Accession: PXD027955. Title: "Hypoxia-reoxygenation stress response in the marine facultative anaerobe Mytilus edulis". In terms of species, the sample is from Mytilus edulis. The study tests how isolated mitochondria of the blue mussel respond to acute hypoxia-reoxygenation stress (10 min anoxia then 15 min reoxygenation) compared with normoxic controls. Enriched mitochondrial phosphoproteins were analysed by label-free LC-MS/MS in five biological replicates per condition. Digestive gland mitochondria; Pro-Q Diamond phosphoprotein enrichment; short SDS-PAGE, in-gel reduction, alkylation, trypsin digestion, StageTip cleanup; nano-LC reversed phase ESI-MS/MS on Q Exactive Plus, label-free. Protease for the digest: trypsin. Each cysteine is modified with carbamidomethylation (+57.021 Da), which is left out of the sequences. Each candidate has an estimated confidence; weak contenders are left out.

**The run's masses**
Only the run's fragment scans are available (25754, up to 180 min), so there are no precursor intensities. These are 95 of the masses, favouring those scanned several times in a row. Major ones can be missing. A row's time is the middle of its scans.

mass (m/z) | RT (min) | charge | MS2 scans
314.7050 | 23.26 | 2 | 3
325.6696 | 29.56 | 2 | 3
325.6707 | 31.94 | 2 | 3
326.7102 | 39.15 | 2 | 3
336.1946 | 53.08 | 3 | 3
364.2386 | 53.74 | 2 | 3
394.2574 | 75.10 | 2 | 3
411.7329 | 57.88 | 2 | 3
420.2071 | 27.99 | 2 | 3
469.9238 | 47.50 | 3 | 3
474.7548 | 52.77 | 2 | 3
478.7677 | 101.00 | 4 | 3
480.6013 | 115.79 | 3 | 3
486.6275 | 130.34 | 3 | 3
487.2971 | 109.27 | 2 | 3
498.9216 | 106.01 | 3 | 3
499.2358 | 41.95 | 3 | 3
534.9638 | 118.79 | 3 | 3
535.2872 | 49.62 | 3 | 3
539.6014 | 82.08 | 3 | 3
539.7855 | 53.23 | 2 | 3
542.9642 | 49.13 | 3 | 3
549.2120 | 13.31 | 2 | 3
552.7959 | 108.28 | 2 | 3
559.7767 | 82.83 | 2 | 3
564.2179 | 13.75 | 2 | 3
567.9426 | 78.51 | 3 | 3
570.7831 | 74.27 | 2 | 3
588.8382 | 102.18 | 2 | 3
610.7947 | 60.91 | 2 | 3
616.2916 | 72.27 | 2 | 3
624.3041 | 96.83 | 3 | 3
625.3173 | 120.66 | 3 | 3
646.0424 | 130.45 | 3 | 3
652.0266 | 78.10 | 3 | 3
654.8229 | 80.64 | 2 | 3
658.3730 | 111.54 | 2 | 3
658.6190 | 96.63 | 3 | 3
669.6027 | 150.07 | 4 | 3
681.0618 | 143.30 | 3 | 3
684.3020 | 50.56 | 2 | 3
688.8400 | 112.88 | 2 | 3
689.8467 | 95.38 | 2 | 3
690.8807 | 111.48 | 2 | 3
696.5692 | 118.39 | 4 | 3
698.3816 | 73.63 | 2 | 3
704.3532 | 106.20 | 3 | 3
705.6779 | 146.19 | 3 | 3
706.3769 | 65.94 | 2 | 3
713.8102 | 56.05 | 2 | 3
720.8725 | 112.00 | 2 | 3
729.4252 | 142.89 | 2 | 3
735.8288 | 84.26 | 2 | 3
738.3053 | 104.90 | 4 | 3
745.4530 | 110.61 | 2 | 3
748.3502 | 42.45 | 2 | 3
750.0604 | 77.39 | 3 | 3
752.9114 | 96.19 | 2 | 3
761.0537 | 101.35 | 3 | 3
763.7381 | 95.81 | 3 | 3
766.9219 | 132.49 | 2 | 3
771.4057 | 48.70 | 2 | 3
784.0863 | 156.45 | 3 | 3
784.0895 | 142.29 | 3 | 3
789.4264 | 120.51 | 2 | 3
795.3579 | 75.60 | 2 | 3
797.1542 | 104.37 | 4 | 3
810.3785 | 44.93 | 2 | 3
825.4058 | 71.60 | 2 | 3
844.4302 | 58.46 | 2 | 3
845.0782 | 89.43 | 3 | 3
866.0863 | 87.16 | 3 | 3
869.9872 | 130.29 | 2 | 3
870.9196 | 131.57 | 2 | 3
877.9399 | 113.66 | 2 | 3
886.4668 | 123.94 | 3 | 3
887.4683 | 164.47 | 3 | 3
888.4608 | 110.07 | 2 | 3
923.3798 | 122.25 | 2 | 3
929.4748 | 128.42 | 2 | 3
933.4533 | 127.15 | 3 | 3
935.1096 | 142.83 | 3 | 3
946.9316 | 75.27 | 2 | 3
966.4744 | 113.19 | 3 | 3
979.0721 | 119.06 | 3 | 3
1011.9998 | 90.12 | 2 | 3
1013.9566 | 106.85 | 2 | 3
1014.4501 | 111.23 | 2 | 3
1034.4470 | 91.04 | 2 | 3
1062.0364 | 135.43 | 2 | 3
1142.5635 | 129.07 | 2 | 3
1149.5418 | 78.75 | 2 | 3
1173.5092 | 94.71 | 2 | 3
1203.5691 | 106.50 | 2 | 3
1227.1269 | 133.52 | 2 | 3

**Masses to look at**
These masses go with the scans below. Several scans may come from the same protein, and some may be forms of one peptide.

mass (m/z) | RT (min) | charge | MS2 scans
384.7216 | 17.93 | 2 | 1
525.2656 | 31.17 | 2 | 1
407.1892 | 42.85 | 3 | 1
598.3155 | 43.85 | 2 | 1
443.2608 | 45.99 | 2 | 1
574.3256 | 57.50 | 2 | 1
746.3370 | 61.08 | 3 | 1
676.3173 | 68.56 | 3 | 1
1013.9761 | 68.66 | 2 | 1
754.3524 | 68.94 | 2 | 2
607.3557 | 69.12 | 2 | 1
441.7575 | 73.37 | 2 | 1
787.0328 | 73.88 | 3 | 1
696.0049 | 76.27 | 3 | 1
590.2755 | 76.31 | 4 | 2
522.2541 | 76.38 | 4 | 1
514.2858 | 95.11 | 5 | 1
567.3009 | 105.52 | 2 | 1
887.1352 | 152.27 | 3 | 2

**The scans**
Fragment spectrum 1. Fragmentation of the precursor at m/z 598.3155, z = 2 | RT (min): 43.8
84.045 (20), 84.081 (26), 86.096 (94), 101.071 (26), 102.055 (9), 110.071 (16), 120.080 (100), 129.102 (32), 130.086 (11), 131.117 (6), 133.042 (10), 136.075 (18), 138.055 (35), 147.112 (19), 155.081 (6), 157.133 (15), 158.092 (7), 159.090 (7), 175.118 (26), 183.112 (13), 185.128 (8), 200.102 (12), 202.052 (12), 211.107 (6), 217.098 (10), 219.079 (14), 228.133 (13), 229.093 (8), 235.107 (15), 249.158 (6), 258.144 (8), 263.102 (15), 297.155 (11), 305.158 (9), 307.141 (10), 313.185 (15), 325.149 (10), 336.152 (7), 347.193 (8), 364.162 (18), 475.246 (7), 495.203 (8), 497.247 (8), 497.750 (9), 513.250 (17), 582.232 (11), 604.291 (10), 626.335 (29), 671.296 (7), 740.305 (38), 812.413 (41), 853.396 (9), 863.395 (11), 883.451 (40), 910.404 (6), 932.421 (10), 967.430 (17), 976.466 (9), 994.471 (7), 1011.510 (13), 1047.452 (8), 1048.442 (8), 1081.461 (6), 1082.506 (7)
Ranked matches:
  LAQAWLNSHR, 0.90
Protein: PAT complex subunit CCDC47 (MEDL_14961, A0A8S3QXI2)
Peaks accounted for: 84.05 is immonium Q-NH3 | 86.10 is immonium L/I | 101.07 is immonium Q | 110.07 is immonium H | 157.13 is a2 | 158.09 is y1-NH3 | 159.09 is immonium W | 175.12 is y1 | 185.13 is b2 | 305.16 is y5-NH3++ | 313.19 is b3 | 497.25 is y8-H2O++ | 497.75 is y8-NH3++ | 513.25 is y4 | 626.34 is y5 | 812.41 is y6 | 883.45 is y7 | 1011.51 is y8

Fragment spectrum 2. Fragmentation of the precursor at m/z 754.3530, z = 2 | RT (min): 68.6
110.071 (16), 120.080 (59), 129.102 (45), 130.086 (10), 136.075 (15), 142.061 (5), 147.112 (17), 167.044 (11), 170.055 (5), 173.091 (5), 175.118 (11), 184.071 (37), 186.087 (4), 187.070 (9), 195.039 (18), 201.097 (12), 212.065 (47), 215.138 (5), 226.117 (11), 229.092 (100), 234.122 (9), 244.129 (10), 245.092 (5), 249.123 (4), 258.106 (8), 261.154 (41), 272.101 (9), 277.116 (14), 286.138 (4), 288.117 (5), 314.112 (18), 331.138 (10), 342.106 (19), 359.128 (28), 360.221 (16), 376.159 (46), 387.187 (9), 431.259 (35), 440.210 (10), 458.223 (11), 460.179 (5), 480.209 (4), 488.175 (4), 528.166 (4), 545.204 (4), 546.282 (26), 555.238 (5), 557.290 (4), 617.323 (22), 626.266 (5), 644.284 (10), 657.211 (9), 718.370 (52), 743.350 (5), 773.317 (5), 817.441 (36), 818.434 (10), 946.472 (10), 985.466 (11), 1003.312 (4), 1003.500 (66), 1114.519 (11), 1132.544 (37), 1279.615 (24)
Ranked matches: none found

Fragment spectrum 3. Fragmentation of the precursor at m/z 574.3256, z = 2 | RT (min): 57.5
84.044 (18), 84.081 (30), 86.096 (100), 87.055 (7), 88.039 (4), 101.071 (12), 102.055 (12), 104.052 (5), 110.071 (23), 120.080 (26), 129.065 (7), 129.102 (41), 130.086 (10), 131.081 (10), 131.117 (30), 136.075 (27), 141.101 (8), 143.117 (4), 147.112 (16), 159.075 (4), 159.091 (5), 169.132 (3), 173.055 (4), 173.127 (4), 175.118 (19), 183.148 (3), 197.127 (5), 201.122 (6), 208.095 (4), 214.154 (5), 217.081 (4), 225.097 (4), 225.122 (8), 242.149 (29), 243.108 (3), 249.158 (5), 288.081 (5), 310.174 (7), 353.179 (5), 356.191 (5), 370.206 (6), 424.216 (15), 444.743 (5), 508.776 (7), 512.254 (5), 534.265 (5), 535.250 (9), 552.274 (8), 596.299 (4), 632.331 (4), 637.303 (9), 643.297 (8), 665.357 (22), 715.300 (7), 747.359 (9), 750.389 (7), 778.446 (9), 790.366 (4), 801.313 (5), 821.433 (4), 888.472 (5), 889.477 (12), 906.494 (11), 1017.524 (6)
Ranked matches:
  LQQILQNYK, 0.99
Protein: Rho GTPase-activating protein 1,Rho GTPase-activating protein 68F,Rho GTPase-activating protein 8 (MEDL_4475, A0A8S3PZ14)
Peaks accounted for: 84.04 is immonium Q-NH3 | 84.08 is immonium K-NH3 | 86.10 is immonium L/I | 87.06 is immonium N | 101.07 is immonium Q | 129.10 is y1-H2O | 130.09 is y1-NH3 | 136.08 is immonium Y | 147.11 is y1 | 214.15 is a2 | 225.12 is b2-NH3 | 242.15 is b2 | 243.11 is int(QN) | 310.17 is y2 | 353.18 is b3-NH3 | 356.19 is int(LQN) | 370.21 is b3 | 424.22 is y3 | 534.27 is y4-H2O | 535.25 is y4-NH3 | 552.27 is y4 | 665.36 is y5 | 778.45 is y6 | 889.48 is y7-NH3 | 906.49 is y7 | 1017.52 is y8-NH3

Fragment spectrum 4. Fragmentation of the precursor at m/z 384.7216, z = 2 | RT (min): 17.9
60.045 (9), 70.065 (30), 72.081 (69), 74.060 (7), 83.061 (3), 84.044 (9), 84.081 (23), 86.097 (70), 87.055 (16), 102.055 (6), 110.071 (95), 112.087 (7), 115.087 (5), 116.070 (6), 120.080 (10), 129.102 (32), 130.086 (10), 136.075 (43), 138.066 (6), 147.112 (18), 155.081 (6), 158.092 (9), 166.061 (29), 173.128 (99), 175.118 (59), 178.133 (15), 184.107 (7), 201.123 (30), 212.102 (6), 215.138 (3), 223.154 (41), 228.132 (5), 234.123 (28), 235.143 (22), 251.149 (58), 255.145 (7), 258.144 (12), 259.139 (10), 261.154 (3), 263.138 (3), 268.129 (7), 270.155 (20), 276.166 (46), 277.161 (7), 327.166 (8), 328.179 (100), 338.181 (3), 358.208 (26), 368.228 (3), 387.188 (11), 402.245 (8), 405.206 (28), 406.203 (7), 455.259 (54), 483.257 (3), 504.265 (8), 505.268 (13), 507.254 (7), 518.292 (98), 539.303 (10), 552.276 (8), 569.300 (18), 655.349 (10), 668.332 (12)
Ranked matches: no peptide assigned

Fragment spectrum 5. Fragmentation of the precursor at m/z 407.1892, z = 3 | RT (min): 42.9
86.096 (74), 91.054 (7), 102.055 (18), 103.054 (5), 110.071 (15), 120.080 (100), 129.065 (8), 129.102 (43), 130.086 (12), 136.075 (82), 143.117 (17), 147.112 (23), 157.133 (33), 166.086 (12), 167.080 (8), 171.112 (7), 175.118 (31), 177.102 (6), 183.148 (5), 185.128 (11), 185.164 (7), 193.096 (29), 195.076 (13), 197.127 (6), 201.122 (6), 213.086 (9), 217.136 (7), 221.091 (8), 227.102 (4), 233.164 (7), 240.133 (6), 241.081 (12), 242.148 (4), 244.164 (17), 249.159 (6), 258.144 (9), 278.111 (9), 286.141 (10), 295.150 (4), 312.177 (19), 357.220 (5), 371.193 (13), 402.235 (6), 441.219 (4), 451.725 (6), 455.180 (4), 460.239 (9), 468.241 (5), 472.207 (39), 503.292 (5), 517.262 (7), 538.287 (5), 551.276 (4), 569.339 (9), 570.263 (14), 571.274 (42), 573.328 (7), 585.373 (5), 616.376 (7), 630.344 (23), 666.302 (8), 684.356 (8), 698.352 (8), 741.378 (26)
Ranked matches:
  EEGYGLVCHR, 0.99
Protein: Small ribosomal subunit protein uS5m (MEDL_46201, A0A8S3TQ55)
Peaks accounted for: 86.10 is immonium L/I | 102.06 is a1 | 110.07 is immonium H | 136.08 is immonium Y | 143.12 is int(GL-CO) | 171.11 is int(GL) | 175.12 is y1 | 193.10 is int(GY-CO) | 221.09 is int(GY) | 241.08 is b2-H2O | 278.11 is int(GYG) | 286.14 is y4++ | 295.15 is y2-NH3 | 312.18 is y2 | 371.19 is y6++ | 455.18 is y3-NH3 | 472.21 is y3 | 571.27 is y4 | 684.36 is y5 | 741.38 is y6

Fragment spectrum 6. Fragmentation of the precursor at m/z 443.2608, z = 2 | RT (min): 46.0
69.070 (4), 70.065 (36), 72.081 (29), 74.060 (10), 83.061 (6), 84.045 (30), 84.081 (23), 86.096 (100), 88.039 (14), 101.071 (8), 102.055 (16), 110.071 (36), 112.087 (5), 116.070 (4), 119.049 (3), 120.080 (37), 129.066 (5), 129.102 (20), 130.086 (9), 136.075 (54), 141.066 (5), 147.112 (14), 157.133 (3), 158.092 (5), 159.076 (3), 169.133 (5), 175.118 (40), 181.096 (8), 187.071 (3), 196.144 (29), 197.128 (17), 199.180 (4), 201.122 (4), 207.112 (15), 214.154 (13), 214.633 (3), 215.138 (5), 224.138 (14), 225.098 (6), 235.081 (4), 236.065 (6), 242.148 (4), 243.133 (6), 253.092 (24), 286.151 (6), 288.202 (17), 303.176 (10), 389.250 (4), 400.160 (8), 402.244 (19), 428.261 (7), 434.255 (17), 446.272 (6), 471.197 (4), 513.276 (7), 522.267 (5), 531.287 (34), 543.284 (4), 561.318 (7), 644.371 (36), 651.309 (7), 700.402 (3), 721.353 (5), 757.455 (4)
Ranked matches:
  QLIEVQR, 0.99
Protein: Rho GTPase-activating protein 1,Rho GTPase-activating protein 68F,Rho GTPase-activating protein 8 (MEDL_4475, A0A8S3PZ14)
Peaks accounted for: 72.08 is immonium V | 84.05 is immonium E-H2O | 86.10 is immonium L/I | 101.07 is a1 | 102.06 is immonium E | 112.09 is immonium R-NH3 | 158.09 is y1-NH3 | 175.12 is y1 | 214.15 is a2 | 224.14 is b2-H2O | 242.15 is b2 | 286.15 is y2-NH3 | 303.18 is y2 | 402.24 is y3 | 434.26 is precursor-H2O++ | 513.28 is y4-H2O | 531.29 is y4 | 644.37 is y5 | 757.46 is y6

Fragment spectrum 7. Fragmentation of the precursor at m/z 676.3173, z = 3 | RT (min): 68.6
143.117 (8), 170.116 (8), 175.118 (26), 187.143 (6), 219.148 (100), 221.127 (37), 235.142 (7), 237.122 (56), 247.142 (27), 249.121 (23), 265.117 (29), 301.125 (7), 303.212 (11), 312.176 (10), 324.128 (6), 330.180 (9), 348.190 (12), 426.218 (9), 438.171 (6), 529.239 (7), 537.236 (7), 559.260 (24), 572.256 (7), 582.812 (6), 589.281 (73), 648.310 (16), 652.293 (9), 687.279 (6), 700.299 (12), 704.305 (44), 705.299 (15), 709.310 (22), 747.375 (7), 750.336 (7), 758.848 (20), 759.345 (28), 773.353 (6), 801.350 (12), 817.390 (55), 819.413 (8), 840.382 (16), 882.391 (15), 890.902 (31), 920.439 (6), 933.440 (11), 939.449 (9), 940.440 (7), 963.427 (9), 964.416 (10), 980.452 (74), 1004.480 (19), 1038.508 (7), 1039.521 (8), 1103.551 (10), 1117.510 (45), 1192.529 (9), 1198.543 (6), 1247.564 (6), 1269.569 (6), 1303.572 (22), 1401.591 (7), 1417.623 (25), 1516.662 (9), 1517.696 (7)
Ranked matches:
  FVTYVNGEHYIDYNHR, 0.99
Protein: Galectin domain-containing protein (MEDL_66897, A0A8S3VNS3)
Peaks accounted for: 175.12 is y1 | 219.15 is a2 | 237.12 is int(TY-CO) | 247.14 is b2 | 265.12 is int(TY) | 301.13 is int(HY) | 312.18 is y2 | 324.13 is int(GEH) | 330.18 is b3-H2O | 348.19 is b3 | 426.22 is y3 | 438.17 is int(NGEH) | 529.24 is int(HYID) | 559.26 is y8++ | 572.26 is y4-NH3 | 589.28 is y4 | 652.29 is y10++ | 687.28 is y5-NH3 | 704.31 is y5 | 709.31 is y11++ | 750.34 is y12-NH3++ | 758.85 is y12++ | 759.35 is y12++ M+1 | 817.39 is y6 | 840.38 is y13++ | 882.39 is y14-NH3++ | 890.90 is y14++ | 940.44 is y15++ | 963.43 is y7-NH3 | 980.45 is y7 | 1117.51 is y8 | 1192.53 is b10-H2O | 1303.57 is y10 | 1417.62 is y11

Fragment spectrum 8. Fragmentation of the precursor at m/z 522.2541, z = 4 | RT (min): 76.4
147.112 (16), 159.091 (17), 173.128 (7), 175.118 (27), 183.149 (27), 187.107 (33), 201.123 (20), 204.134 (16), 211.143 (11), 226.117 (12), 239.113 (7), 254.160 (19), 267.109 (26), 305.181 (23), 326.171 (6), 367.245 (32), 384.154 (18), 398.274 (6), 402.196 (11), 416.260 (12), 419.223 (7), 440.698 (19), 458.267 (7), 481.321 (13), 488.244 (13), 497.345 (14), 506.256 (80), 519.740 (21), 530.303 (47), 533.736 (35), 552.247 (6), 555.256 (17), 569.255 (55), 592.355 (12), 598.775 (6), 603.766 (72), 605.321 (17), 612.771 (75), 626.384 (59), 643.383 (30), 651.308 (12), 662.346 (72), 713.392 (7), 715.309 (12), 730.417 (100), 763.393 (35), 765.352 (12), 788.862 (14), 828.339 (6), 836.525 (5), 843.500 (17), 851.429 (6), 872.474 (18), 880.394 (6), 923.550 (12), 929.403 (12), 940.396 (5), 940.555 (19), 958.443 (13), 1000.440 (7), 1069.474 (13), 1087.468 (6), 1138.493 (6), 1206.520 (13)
Ranked matches:
  HEDNDRLWASVTGVSNTGK, 0.99
Protein: Small ribosomal subunit protein uS5m (MEDL_46201, A0A8S3TQ55)
Peaks accounted for: 147.11 is y1 | 159.09 is immonium W | 173.13 is int(VT-CO) | 187.11 is y2-NH3 | 201.12 is int(VT) | 204.13 is y2 | 239.11 is a2 | 267.11 is b2 | 305.18 is y3 | 384.15 is b6++ | 402.20 is y4-NH3 | 419.22 is y4 | 440.70 is b7++ | 488.24 is y5-H2O | 506.26 is y5 | 533.74 is b8++ | 569.26 is b9++ | 603.77 is b10-H2O++ | 605.32 is y6 | 612.77 is b10++ | 662.35 is y7 | 763.39 is y8 | 880.39 is b7 | 1206.52 is b10-H2O

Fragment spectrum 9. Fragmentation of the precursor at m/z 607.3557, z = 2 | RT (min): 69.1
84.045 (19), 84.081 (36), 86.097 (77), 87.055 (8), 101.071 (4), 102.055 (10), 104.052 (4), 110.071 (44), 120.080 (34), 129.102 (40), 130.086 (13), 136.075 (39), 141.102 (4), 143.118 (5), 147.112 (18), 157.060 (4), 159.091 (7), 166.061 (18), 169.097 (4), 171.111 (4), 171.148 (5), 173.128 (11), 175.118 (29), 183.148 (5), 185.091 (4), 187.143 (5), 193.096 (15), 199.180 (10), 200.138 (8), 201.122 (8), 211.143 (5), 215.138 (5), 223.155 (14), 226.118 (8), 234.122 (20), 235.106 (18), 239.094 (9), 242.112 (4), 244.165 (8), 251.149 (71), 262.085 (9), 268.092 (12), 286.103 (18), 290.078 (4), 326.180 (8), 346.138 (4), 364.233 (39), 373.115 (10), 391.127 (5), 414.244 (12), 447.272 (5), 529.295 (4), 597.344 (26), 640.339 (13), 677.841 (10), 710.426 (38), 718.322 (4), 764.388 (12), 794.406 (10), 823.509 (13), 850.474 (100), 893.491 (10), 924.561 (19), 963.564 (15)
Ranked matches:
  IHIPLPEAPAR, 0.98
Protein: Protein BUD31 homolog (MEDL_59786, A0A8S3UZL6)
Peaks accounted for: 84.05 is immonium E-H2O | 86.10 is immonium L/I | 102.06 is immonium E | 110.07 is immonium H | 141.10 is int(AP-CO) | 169.10 is int(AP) | 175.12 is y1 | 183.15 is int(IP-CO) | 211.14 is int(IP) | 223.16 is a2 | 251.15 is b2 | 326.18 is y3-NH3 | 364.23 is b3 | 414.24 is y4 | 640.34 is y6 | 850.47 is y8 | 963.56 is y9

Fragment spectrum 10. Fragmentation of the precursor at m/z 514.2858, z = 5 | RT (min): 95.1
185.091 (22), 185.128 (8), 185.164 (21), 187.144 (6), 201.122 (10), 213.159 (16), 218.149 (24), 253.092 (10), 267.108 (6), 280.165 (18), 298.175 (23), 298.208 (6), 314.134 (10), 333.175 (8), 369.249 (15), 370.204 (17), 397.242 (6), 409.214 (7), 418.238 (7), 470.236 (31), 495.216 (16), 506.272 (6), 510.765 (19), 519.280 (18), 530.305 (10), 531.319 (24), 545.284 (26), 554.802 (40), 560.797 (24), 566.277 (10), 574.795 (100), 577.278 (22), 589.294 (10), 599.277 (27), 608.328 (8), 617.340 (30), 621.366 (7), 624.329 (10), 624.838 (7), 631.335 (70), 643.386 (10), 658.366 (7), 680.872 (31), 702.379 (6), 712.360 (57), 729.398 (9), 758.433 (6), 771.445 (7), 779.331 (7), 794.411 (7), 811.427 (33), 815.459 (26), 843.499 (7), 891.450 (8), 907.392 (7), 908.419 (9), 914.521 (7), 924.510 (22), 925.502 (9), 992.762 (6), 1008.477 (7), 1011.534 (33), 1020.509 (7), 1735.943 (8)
Ranked matches:
  LKEHLHFDQLVVPSLVLEHDAK, 0.99
Protein: Rho GTPase-activating protein 1,Rho GTPase-activating protein 68F,Rho GTPase-activating protein 8 (MEDL_4475, A0A8S3PZ14)
Peaks accounted for: 185.09 is int(PS) | 185.16 is int(LV-CO) | 201.12 is y2-NH3 | 213.16 is int(LV) | 218.15 is y2 | 253.09 is int(HD) | 267.11 is int(EH) | 280.17 is int(PSL-H2O) | 298.18 is int(PSL) | 333.18 is y3 | 370.20 is y10+++ | 397.24 is int(VPSL) | 470.24 is y4 | 495.22 is int(LEHD) | 506.27 is y9++ | 510.77 is b8++ | 554.80 is y10++ | 566.28 is b9-NH3++ | 574.80 is b9++ | 599.28 is y5 | 621.37 is b5 | 631.34 is b10++ | 680.87 is b11++ | 712.36 is y6 | 758.43 is b6 | 794.41 is y7-NH3 | 811.43 is y7 | 924.51 is y8 | 1011.53 is y9

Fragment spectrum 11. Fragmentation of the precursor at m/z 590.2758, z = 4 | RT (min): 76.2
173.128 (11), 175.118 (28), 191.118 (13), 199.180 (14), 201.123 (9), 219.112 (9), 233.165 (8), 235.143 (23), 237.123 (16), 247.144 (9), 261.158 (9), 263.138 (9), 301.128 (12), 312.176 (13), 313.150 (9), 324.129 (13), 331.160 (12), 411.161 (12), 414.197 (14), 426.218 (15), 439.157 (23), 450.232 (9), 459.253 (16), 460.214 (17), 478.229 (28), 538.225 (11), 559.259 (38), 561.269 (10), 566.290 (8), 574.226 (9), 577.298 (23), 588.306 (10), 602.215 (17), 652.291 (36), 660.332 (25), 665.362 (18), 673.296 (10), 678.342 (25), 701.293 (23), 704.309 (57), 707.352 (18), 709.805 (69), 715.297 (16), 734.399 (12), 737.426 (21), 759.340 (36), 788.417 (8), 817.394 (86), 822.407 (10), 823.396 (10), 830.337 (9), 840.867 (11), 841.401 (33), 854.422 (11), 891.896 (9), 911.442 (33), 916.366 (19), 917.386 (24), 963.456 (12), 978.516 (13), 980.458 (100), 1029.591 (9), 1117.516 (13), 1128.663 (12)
Against scan 7, this peptide measures about 331.14 Da heavier. Shared peaks include that scan's y2, y3, y5, y6, y7, y8, y8++ and y10++.
Ranked matches:
  SDKFVTYVN(deam)GEHYIDYNHR, 0.99
Protein: Galectin domain-containing protein (MEDL_66897, A0A8S3VNS3)
Peaks accounted for: 173.13 is int(VT-CO) | 175.12 is y1 | 201.12 is int(VT) | 235.14 is int(YV-CO) | 247.14 is int(FV) | 263.14 is int(YV) | 301.13 is int(HY) | 312.18 is y2 | 313.15 is b3-H2O | 324.13 is int(GEH) | 331.16 is b3 | 426.22 is y3 | 439.16 is int(N(deam)GEH) | 450.23 is a4 | 460.21 is b12+++ | 478.23 is b4 | 559.26 is y8++ | 577.30 is b5 | 652.29 is y10++ | 660.33 is b6-H2O | 678.34 is b6 | 701.29 is y11-NH3++ | 704.31 is y5 | 709.81 is y11++ | 759.34 is y12++ | 817.39 is y6 | 823.40 is b7-H2O | 840.87 is y13++ | 841.40 is b7 | 980.46 is y7 | 1117.52 is y8

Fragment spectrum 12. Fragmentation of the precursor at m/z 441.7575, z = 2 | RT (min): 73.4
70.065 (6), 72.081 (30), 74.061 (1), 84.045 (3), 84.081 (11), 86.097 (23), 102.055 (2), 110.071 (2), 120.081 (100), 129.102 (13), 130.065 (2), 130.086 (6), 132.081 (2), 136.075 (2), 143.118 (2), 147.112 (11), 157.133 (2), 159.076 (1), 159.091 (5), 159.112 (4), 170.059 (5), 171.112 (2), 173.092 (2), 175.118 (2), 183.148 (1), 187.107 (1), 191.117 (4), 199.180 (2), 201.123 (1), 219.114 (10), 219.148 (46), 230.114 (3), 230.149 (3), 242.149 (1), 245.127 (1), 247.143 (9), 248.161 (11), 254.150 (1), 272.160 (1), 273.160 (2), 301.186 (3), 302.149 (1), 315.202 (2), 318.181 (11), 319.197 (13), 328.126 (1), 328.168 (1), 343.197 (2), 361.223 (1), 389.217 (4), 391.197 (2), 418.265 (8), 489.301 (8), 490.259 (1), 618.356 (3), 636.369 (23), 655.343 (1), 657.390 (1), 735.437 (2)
Ranked matches:
  FVFAVATK, 0.99
Protein: PAT complex subunit CCDC47 (MEDL_14961, A0A8S3QXI2)
Peaks accounted for: 72.08 is immonium V | 74.06 is immonium T | 84.08 is immonium K-NH3 | 120.08 is immonium F | 129.10 is y1-H2O | 130.09 is y1-NH3 | 143.12 is int(AV-CO) | 147.11 is y1 | 171.11 is int(AV) | 173.09 is int(AT) | 191.12 is int(FA-CO) | 201.12 is y4-NH3++ | 219.11 is int(FA) | 219.15 is a2 | 230.15 is y2-H2O | 242.15 is int(AVA) | 247.14 is b2 | 248.16 is y2 | 254.15 is int(VAT-H2O) | 272.16 is int(VAT) | 301.19 is y3-H2O | 318.18 is int(VFA) | 319.20 is y3 | 343.20 is int(AVAT) | 389.22 is int(FAVA) | 418.27 is y4 | 489.30 is y5 | 618.36 is y6-H2O | 636.37 is y6 | 735.44 is y7

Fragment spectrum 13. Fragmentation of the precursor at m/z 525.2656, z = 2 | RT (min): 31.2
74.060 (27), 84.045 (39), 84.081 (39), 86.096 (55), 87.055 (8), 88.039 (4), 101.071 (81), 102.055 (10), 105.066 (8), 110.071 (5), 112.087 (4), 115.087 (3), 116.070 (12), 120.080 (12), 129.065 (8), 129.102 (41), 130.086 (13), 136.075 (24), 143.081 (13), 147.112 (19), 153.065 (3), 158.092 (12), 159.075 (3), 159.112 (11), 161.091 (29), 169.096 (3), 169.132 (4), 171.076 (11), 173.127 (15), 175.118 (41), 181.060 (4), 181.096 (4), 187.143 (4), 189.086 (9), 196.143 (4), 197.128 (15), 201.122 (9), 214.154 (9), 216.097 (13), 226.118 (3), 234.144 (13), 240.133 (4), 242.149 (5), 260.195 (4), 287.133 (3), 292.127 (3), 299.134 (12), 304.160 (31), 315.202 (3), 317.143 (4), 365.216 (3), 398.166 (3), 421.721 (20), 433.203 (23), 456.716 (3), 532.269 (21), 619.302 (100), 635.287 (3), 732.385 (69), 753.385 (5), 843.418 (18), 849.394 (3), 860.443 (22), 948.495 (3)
Ranked matches:
  TSQLSVEER with an M+1 precursor, 0.99
Protein: Uncharacterized protein (MEDL_59211, A0A8S3ULT0)
Peaks accounted for: 74.06 is a1 | 84.05 is immonium E-H2O | 86.10 is immonium L/I | 101.07 is immonium Q | 102.06 is immonium E | 112.09 is immonium R-NH3 | 158.09 is y1-NH3 | 161.09 is a2 | 171.08 is b2-H2O | 173.13 is int(LS-CO) | 175.12 is y1 | 189.09 is b2 | 201.12 is int(LS) | 214.15 is int(QL-CO) | 216.10 is int(SQ) | 242.15 is int(QL) | 287.13 is y2-NH3 | 299.13 is b3-H2O | 304.16 is y2 | 317.14 is b3 | 421.72 is y7-H2O++ | 433.20 is y3 | 532.27 is y4 | 619.30 is y5 | 732.39 is y6 | 843.42 is y7-NH3 | 860.44 is y7

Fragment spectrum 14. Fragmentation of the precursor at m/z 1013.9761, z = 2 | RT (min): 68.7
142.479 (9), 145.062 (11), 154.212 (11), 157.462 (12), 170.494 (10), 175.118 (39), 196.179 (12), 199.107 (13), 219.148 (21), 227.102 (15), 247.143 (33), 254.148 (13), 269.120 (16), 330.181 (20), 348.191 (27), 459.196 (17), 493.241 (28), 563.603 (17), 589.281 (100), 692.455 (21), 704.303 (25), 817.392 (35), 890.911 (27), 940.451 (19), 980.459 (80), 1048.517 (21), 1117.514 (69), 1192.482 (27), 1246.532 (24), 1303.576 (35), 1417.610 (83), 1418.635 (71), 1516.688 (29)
Same neutral mass as scan 7, in a different charge state and at about the same time. The peaks in common include scan 7's y1, y4, y5, y6, y7, y8, y10 and y11.
Ranked matches:
  FVTYVNGEHYIDYNHR, 0.99
Protein: Galectin domain-containing protein (MEDL_66897, A0A8S3VNS3)
Peaks accounted for: 175.12 is y1 | 219.15 is a2 | 247.14 is b2 | 330.18 is b3-H2O | 348.19 is b3 | 493.24 is b4-H2O | 589.28 is y4 | 704.30 is y5 | 817.39 is y6 | 980.46 is y7 | 1117.51 is y8 | 1303.58 is y10 | 1417.61 is y11 | 1516.69 is y12

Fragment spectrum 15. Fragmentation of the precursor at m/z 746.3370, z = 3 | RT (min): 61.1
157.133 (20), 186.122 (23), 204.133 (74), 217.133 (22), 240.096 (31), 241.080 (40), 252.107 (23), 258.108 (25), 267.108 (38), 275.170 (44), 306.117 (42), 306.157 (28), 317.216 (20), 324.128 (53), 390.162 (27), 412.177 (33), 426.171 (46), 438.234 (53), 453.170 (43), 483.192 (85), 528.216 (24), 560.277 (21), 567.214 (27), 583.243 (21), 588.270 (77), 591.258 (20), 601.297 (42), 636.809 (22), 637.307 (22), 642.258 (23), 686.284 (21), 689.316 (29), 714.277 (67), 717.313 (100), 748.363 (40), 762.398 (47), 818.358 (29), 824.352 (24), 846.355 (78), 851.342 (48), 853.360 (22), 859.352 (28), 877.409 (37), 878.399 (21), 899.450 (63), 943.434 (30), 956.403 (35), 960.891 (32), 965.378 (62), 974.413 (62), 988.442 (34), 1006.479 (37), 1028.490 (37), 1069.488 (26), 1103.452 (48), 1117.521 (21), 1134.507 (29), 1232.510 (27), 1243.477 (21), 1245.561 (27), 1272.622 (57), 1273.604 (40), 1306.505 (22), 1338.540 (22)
Ranked matches:
  GEHENFHNPFEHTETNIGK, 0.99
Protein: SLC7A8 (MEDL_2940, A0A8S3PUT1)
Peaks accounted for: 186.12 is y2-H2O | 204.13 is y2 | 306.12 is b3-H2O | 317.22 is y3 | 324.13 is b3 | 426.17 is b7++ | 453.17 is b4 | 483.19 is b8++ | 528.22 is int(HENF) | 567.21 is b5 | 636.81 is y11++ | 637.31 is y11++ M+1 | 686.28 is a6 | 714.28 is b6 | 762.40 is y7 | 851.34 is b7 | 899.45 is y8 | 960.89 is b16++ | 965.38 is b8 | 1028.49 is y9 | 1272.62 is y11 | 1338.54 is b11

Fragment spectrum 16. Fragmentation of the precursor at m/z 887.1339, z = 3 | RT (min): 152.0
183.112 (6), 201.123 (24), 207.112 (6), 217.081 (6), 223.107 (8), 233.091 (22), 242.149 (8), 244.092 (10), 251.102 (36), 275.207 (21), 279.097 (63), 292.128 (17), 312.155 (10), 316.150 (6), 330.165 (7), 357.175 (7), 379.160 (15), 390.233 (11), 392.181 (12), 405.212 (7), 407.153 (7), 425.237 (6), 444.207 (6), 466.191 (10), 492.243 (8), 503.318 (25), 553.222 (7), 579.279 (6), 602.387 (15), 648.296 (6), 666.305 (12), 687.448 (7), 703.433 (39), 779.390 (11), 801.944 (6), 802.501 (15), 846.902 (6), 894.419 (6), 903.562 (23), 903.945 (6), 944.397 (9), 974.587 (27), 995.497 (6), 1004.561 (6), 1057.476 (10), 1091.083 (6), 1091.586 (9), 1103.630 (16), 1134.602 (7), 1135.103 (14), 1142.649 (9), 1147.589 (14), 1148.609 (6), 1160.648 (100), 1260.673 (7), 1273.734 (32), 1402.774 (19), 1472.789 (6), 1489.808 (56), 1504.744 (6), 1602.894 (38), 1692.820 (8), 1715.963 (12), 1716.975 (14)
Ranked matches:
  YDLSSSYQILSEIGEATVTVLDKK, 0.90
Protein: PAT complex subunit CCDC47 (MEDL_14961, A0A8S3QXI2)
Peaks accounted for: 217.08 is int(SE) | 242.15 is int(QI) | 251.10 is a2 | 275.21 is y2 | 279.10 is b2 | 292.13 is int(YQ) | 312.16 is int(LSE-H2O) | 316.15 is int(DLS) | 330.17 is int(LSE) | 379.16 is int(SYQ) | 390.23 is y3 | 392.18 is b3 | 405.21 is int(YQI) | 466.19 is int(SSYQ) | 492.24 is int(SYQI) | 503.32 is y4 | 602.39 is y5 | 703.43 is y6 | 801.94 is y15++ | 802.50 is y7 | 944.40 is b8 | 974.59 is y9 | 1057.48 is b9 | 1091.08 is y20++ | 1091.59 is y20++ M+1 | 1103.63 is y10 | 1134.60 is y21++ | 1135.10 is y21++ M+1 | 1142.65 is y11-H2O | 1160.65 is y11 | 1273.73 is y12 | 1402.77 is y13 | 1472.79 is y14-NH3 | 1489.81 is y14 | 1602.89 is y15 | 1715.96 is y16 | 1716.98 is y16 M+1
Likely co-fragmented peptide: SLQDIIAILGMDELSEEDKLTVAR (3+, m/z 887.14): 201.12 is b2 | 444.21 is b4 | 687.45 is y6 | 1147.59 is y10 | 1260.67 is y11 | 1504.74 is y13

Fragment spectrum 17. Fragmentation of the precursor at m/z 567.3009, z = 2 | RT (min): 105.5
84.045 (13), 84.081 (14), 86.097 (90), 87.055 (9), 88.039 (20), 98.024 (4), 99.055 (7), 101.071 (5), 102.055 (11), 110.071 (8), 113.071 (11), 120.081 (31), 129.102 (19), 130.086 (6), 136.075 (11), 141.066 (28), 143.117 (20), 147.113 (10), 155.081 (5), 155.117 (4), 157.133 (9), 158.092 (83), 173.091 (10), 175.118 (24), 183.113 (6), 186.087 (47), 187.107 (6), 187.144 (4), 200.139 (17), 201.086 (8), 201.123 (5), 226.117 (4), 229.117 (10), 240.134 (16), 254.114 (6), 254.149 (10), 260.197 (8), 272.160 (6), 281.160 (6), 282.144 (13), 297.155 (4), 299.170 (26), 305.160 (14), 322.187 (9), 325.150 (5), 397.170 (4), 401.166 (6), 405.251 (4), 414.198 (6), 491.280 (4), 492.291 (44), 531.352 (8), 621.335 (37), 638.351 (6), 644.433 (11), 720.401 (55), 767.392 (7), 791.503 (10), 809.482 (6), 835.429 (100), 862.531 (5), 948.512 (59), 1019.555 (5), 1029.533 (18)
Ranked matches:
  NALDVEGIFR, 0.99
Protein: Rho GTPase-activating protein 1,Rho GTPase-activating protein 68F,Rho GTPase-activating protein 8 (MEDL_4475, A0A8S3PZ14)
Peaks accounted for: 84.05 is immonium E-H2O | 86.10 is immonium L/I | 87.06 is a1 | 88.04 is immonium D | 102.06 is immonium E | 120.08 is immonium F | 158.09 is a2 | 175.12 is y1 | 186.09 is b2 | 201.12 is int(LD-CO) | 229.12 is int(LD) | 281.16 is b3-H2O | 282.14 is b3-NH3 | 299.17 is b3 | 305.16 is y2-NH3 | 322.19 is y2 | 397.17 is b4-NH3 | 401.17 is int(DVEG) | 414.20 is b4 | 492.29 is y4 | 621.34 is y5 | 720.40 is y6 | 835.43 is y7 | 948.51 is y8 | 1019.56 is y9

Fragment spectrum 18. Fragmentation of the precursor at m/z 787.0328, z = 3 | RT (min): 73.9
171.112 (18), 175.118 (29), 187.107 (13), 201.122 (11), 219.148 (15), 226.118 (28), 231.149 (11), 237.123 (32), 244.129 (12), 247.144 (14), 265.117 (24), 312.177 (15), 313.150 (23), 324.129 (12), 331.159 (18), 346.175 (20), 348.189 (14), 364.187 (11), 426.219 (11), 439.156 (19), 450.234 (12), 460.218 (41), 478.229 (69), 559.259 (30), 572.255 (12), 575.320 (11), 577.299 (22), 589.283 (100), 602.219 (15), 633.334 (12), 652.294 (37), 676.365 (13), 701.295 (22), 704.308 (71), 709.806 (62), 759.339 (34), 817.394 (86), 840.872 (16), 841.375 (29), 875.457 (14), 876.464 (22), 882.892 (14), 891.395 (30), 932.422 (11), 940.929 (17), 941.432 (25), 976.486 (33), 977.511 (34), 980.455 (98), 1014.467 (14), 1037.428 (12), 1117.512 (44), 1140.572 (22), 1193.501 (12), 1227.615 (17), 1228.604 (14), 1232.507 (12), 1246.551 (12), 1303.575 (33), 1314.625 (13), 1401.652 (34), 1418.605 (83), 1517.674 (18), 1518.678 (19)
Ranked matches:
  SDKFVTYVN(deam)GEHYIDYNHR with an M+1 precursor, 0.90
Protein: Galectin domain-containing protein (MEDL_66897, A0A8S3VNS3)
Peaks accounted for: 175.12 is y1 | 201.12 is int(VT) | 219.15 is int(FV-CO) | 237.12 is int(TY-CO) | 244.13 is int(DK) | 247.14 is int(FV) | 265.12 is int(TY) | 312.18 is y2 | 313.15 is b3-H2O | 324.13 is int(GEH) | 331.16 is b3 | 346.18 is int(VTY-H2O) | 348.19 is int(FVT) | 364.19 is int(VTY) | 426.22 is y3 | 439.16 is int(N(deam)GEH) | 450.23 is a4 | 460.22 is b4-H2O | 478.23 is b4 | 559.26 is y8++ | 572.26 is y4-NH3 | 577.30 is b5 | 589.28 is y4 | 652.29 is y10++ | 701.30 is y11-NH3++ | 704.31 is y5 | 709.81 is y11++ | 759.34 is y12++ | 817.39 is y6 | 840.87 is y13++ | 841.38 is y13++ M+1 | 891.40 is y14++ | 932.42 is y15-NH3++ | 940.93 is y15++ | 941.43 is y15++ M+1 | 980.46 is y7 | 1014.47 is y16++ | 1117.51 is y8 | 1246.55 is y9 | 1303.58 is y10 | 1418.61 is y11 | 1517.67 is y12 | 1518.68 is y12 M+1

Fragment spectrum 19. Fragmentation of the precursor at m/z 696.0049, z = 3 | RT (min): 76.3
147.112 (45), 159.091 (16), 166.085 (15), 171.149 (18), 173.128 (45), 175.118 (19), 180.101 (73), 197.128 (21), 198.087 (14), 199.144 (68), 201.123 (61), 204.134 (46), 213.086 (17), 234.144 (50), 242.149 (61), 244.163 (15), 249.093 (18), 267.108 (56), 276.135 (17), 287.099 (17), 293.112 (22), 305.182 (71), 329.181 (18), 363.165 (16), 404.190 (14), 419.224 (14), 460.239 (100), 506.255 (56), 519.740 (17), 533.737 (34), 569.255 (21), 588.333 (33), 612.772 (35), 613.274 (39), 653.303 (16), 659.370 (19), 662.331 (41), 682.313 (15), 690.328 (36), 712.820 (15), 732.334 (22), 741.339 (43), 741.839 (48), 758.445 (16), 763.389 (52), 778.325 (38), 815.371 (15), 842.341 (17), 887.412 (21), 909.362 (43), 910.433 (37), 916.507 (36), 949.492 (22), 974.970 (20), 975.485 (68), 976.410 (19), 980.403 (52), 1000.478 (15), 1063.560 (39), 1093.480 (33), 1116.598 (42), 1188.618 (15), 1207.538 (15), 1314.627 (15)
Same neutral mass as scan 8, in a different charge state and at about the same time. Shared peaks include scan 8's b9++, b10++, y1, y2, y3, y4, y5 and y8.
Ranked matches:
  HEDNDRLWASVTGVSNTGK, 0.99
Protein: Small ribosomal subunit protein uS5m (MEDL_46201, A0A8S3TQ55)
Peaks accounted for: 147.11 is y1 | 159.09 is immonium W | 204.13 is y2 | 267.11 is b2 | 305.18 is y3 | 419.22 is y4 | 506.26 is y5 | 533.74 is b8++ | 569.26 is b9++ | 612.77 is b10++ | 613.27 is b10++ M+1 | 653.30 is b11-H2O++ | 690.33 is precursor-NH3+++ | 712.82 is b12++ | 732.33 is b13-H2O++ | 741.34 is b13++ | 741.84 is b13++ M+1 | 763.39 is y8 | 949.49 is y10 | 974.97 is y18++

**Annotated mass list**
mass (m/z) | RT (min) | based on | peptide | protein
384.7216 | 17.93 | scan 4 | unassigned | -
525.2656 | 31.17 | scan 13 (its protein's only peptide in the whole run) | TSQLSVEER with an M+1 precursor | Uncharacterized protein (A0A8S3ULT0) (rests on one peptide)
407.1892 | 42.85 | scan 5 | EEGYGLVCHR | Small ribosomal subunit protein uS5m (A0A8S3TQ55)
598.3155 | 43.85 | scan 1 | LAQAWLNSHR | PAT complex subunit CCDC47 (A0A8S3QXI2)
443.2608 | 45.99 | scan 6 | QLIEVQR | Rho GTPase-activating protein 1,Rho GTPase-activating protein 68F,Rho GTPase-activating protein 8 (A0A8S3PZ14)
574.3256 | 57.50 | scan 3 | LQQILQNYK | Rho GTPase-activating protein 1,Rho GTPase-activating protein 68F,Rho GTPase-activating protein 8 (A0A8S3PZ14)
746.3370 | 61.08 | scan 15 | GEHENFHNPFEHTETNIGK | SLC7A8 (A0A8S3PUT1)
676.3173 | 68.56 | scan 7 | FVTYVNGEHYIDYNHR | Galectin domain-containing protein (A0A8S3VNS3)
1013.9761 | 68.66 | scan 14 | FVTYVNGEHYIDYNHR | Galectin domain-containing protein (A0A8S3VNS3)
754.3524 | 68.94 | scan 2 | unassigned | -
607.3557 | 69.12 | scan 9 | IHIPLPEAPAR | Protein BUD31 homolog (A0A8S3UZL6)
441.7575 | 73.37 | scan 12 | FVFAVATK | PAT complex subunit CCDC47 (A0A8S3QXI2)
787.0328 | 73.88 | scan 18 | SDKFVTYVN(deam)GEHYIDYNHR with an M+1 precursor | Galectin domain-containing protein (A0A8S3VNS3)
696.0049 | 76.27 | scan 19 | HEDNDRLWASVTGVSNTGK | Small ribosomal subunit protein uS5m (A0A8S3TQ55)
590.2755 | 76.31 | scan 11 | SDKFVTYVN(deam)GEHYIDYNHR | Galectin domain-containing protein (A0A8S3VNS3)
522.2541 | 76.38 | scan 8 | HEDNDRLWASVTGVSNTGK | Small ribosomal subunit protein uS5m (A0A8S3TQ55)
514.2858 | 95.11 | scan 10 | LKEHLHFDQLVVPSLVLEHDAK | Rho GTPase-activating protein 1,Rho GTPase-activating protein 68F,Rho GTPase-activating protein 8 (A0A8S3PZ14)
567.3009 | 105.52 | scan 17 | NALDVEGIFR | Rho GTPase-activating protein 1,Rho GTPase-activating protein 68F,Rho GTPase-activating protein 8 (A0A8S3PZ14)
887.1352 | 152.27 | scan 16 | YDLSSSYQILSEIGEATVTVLDKK | PAT complex subunit CCDC47 (A0A8S3QXI2)

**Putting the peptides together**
- Scans 1, 12 and 16: 3 peptides of PAT complex subunit CCDC47 (MEDL_14961, A0A8S3QXI2). These scans cover residues 22-31, 117-124 and 149-172 of its 335 residues.
- Scans 3, 6, 10 and 17: 4 peptides of Rho GTPase-activating protein 1,Rho GTPase-activating protein 68F,Rho GTPase-activating protein 8 (MEDL_4475, A0A8S3PZ14). These scans cover residues 74-95, 126-134, 151-160 and 227-233 of its 311 residues.
- Scans 5, 8 and 19: 2 peptides of Small ribosomal subunit protein uS5m (MEDL_46201, A0A8S3TQ55). These scans cover residues 48-66 and 261-270 of its 420 residues.
- Scans 7, 11, 14 and 18: 2 peptides of Galectin domain-containing protein (MEDL_66897, A0A8S3VNS3). These scans cover residues 547-565 of its 588 residues.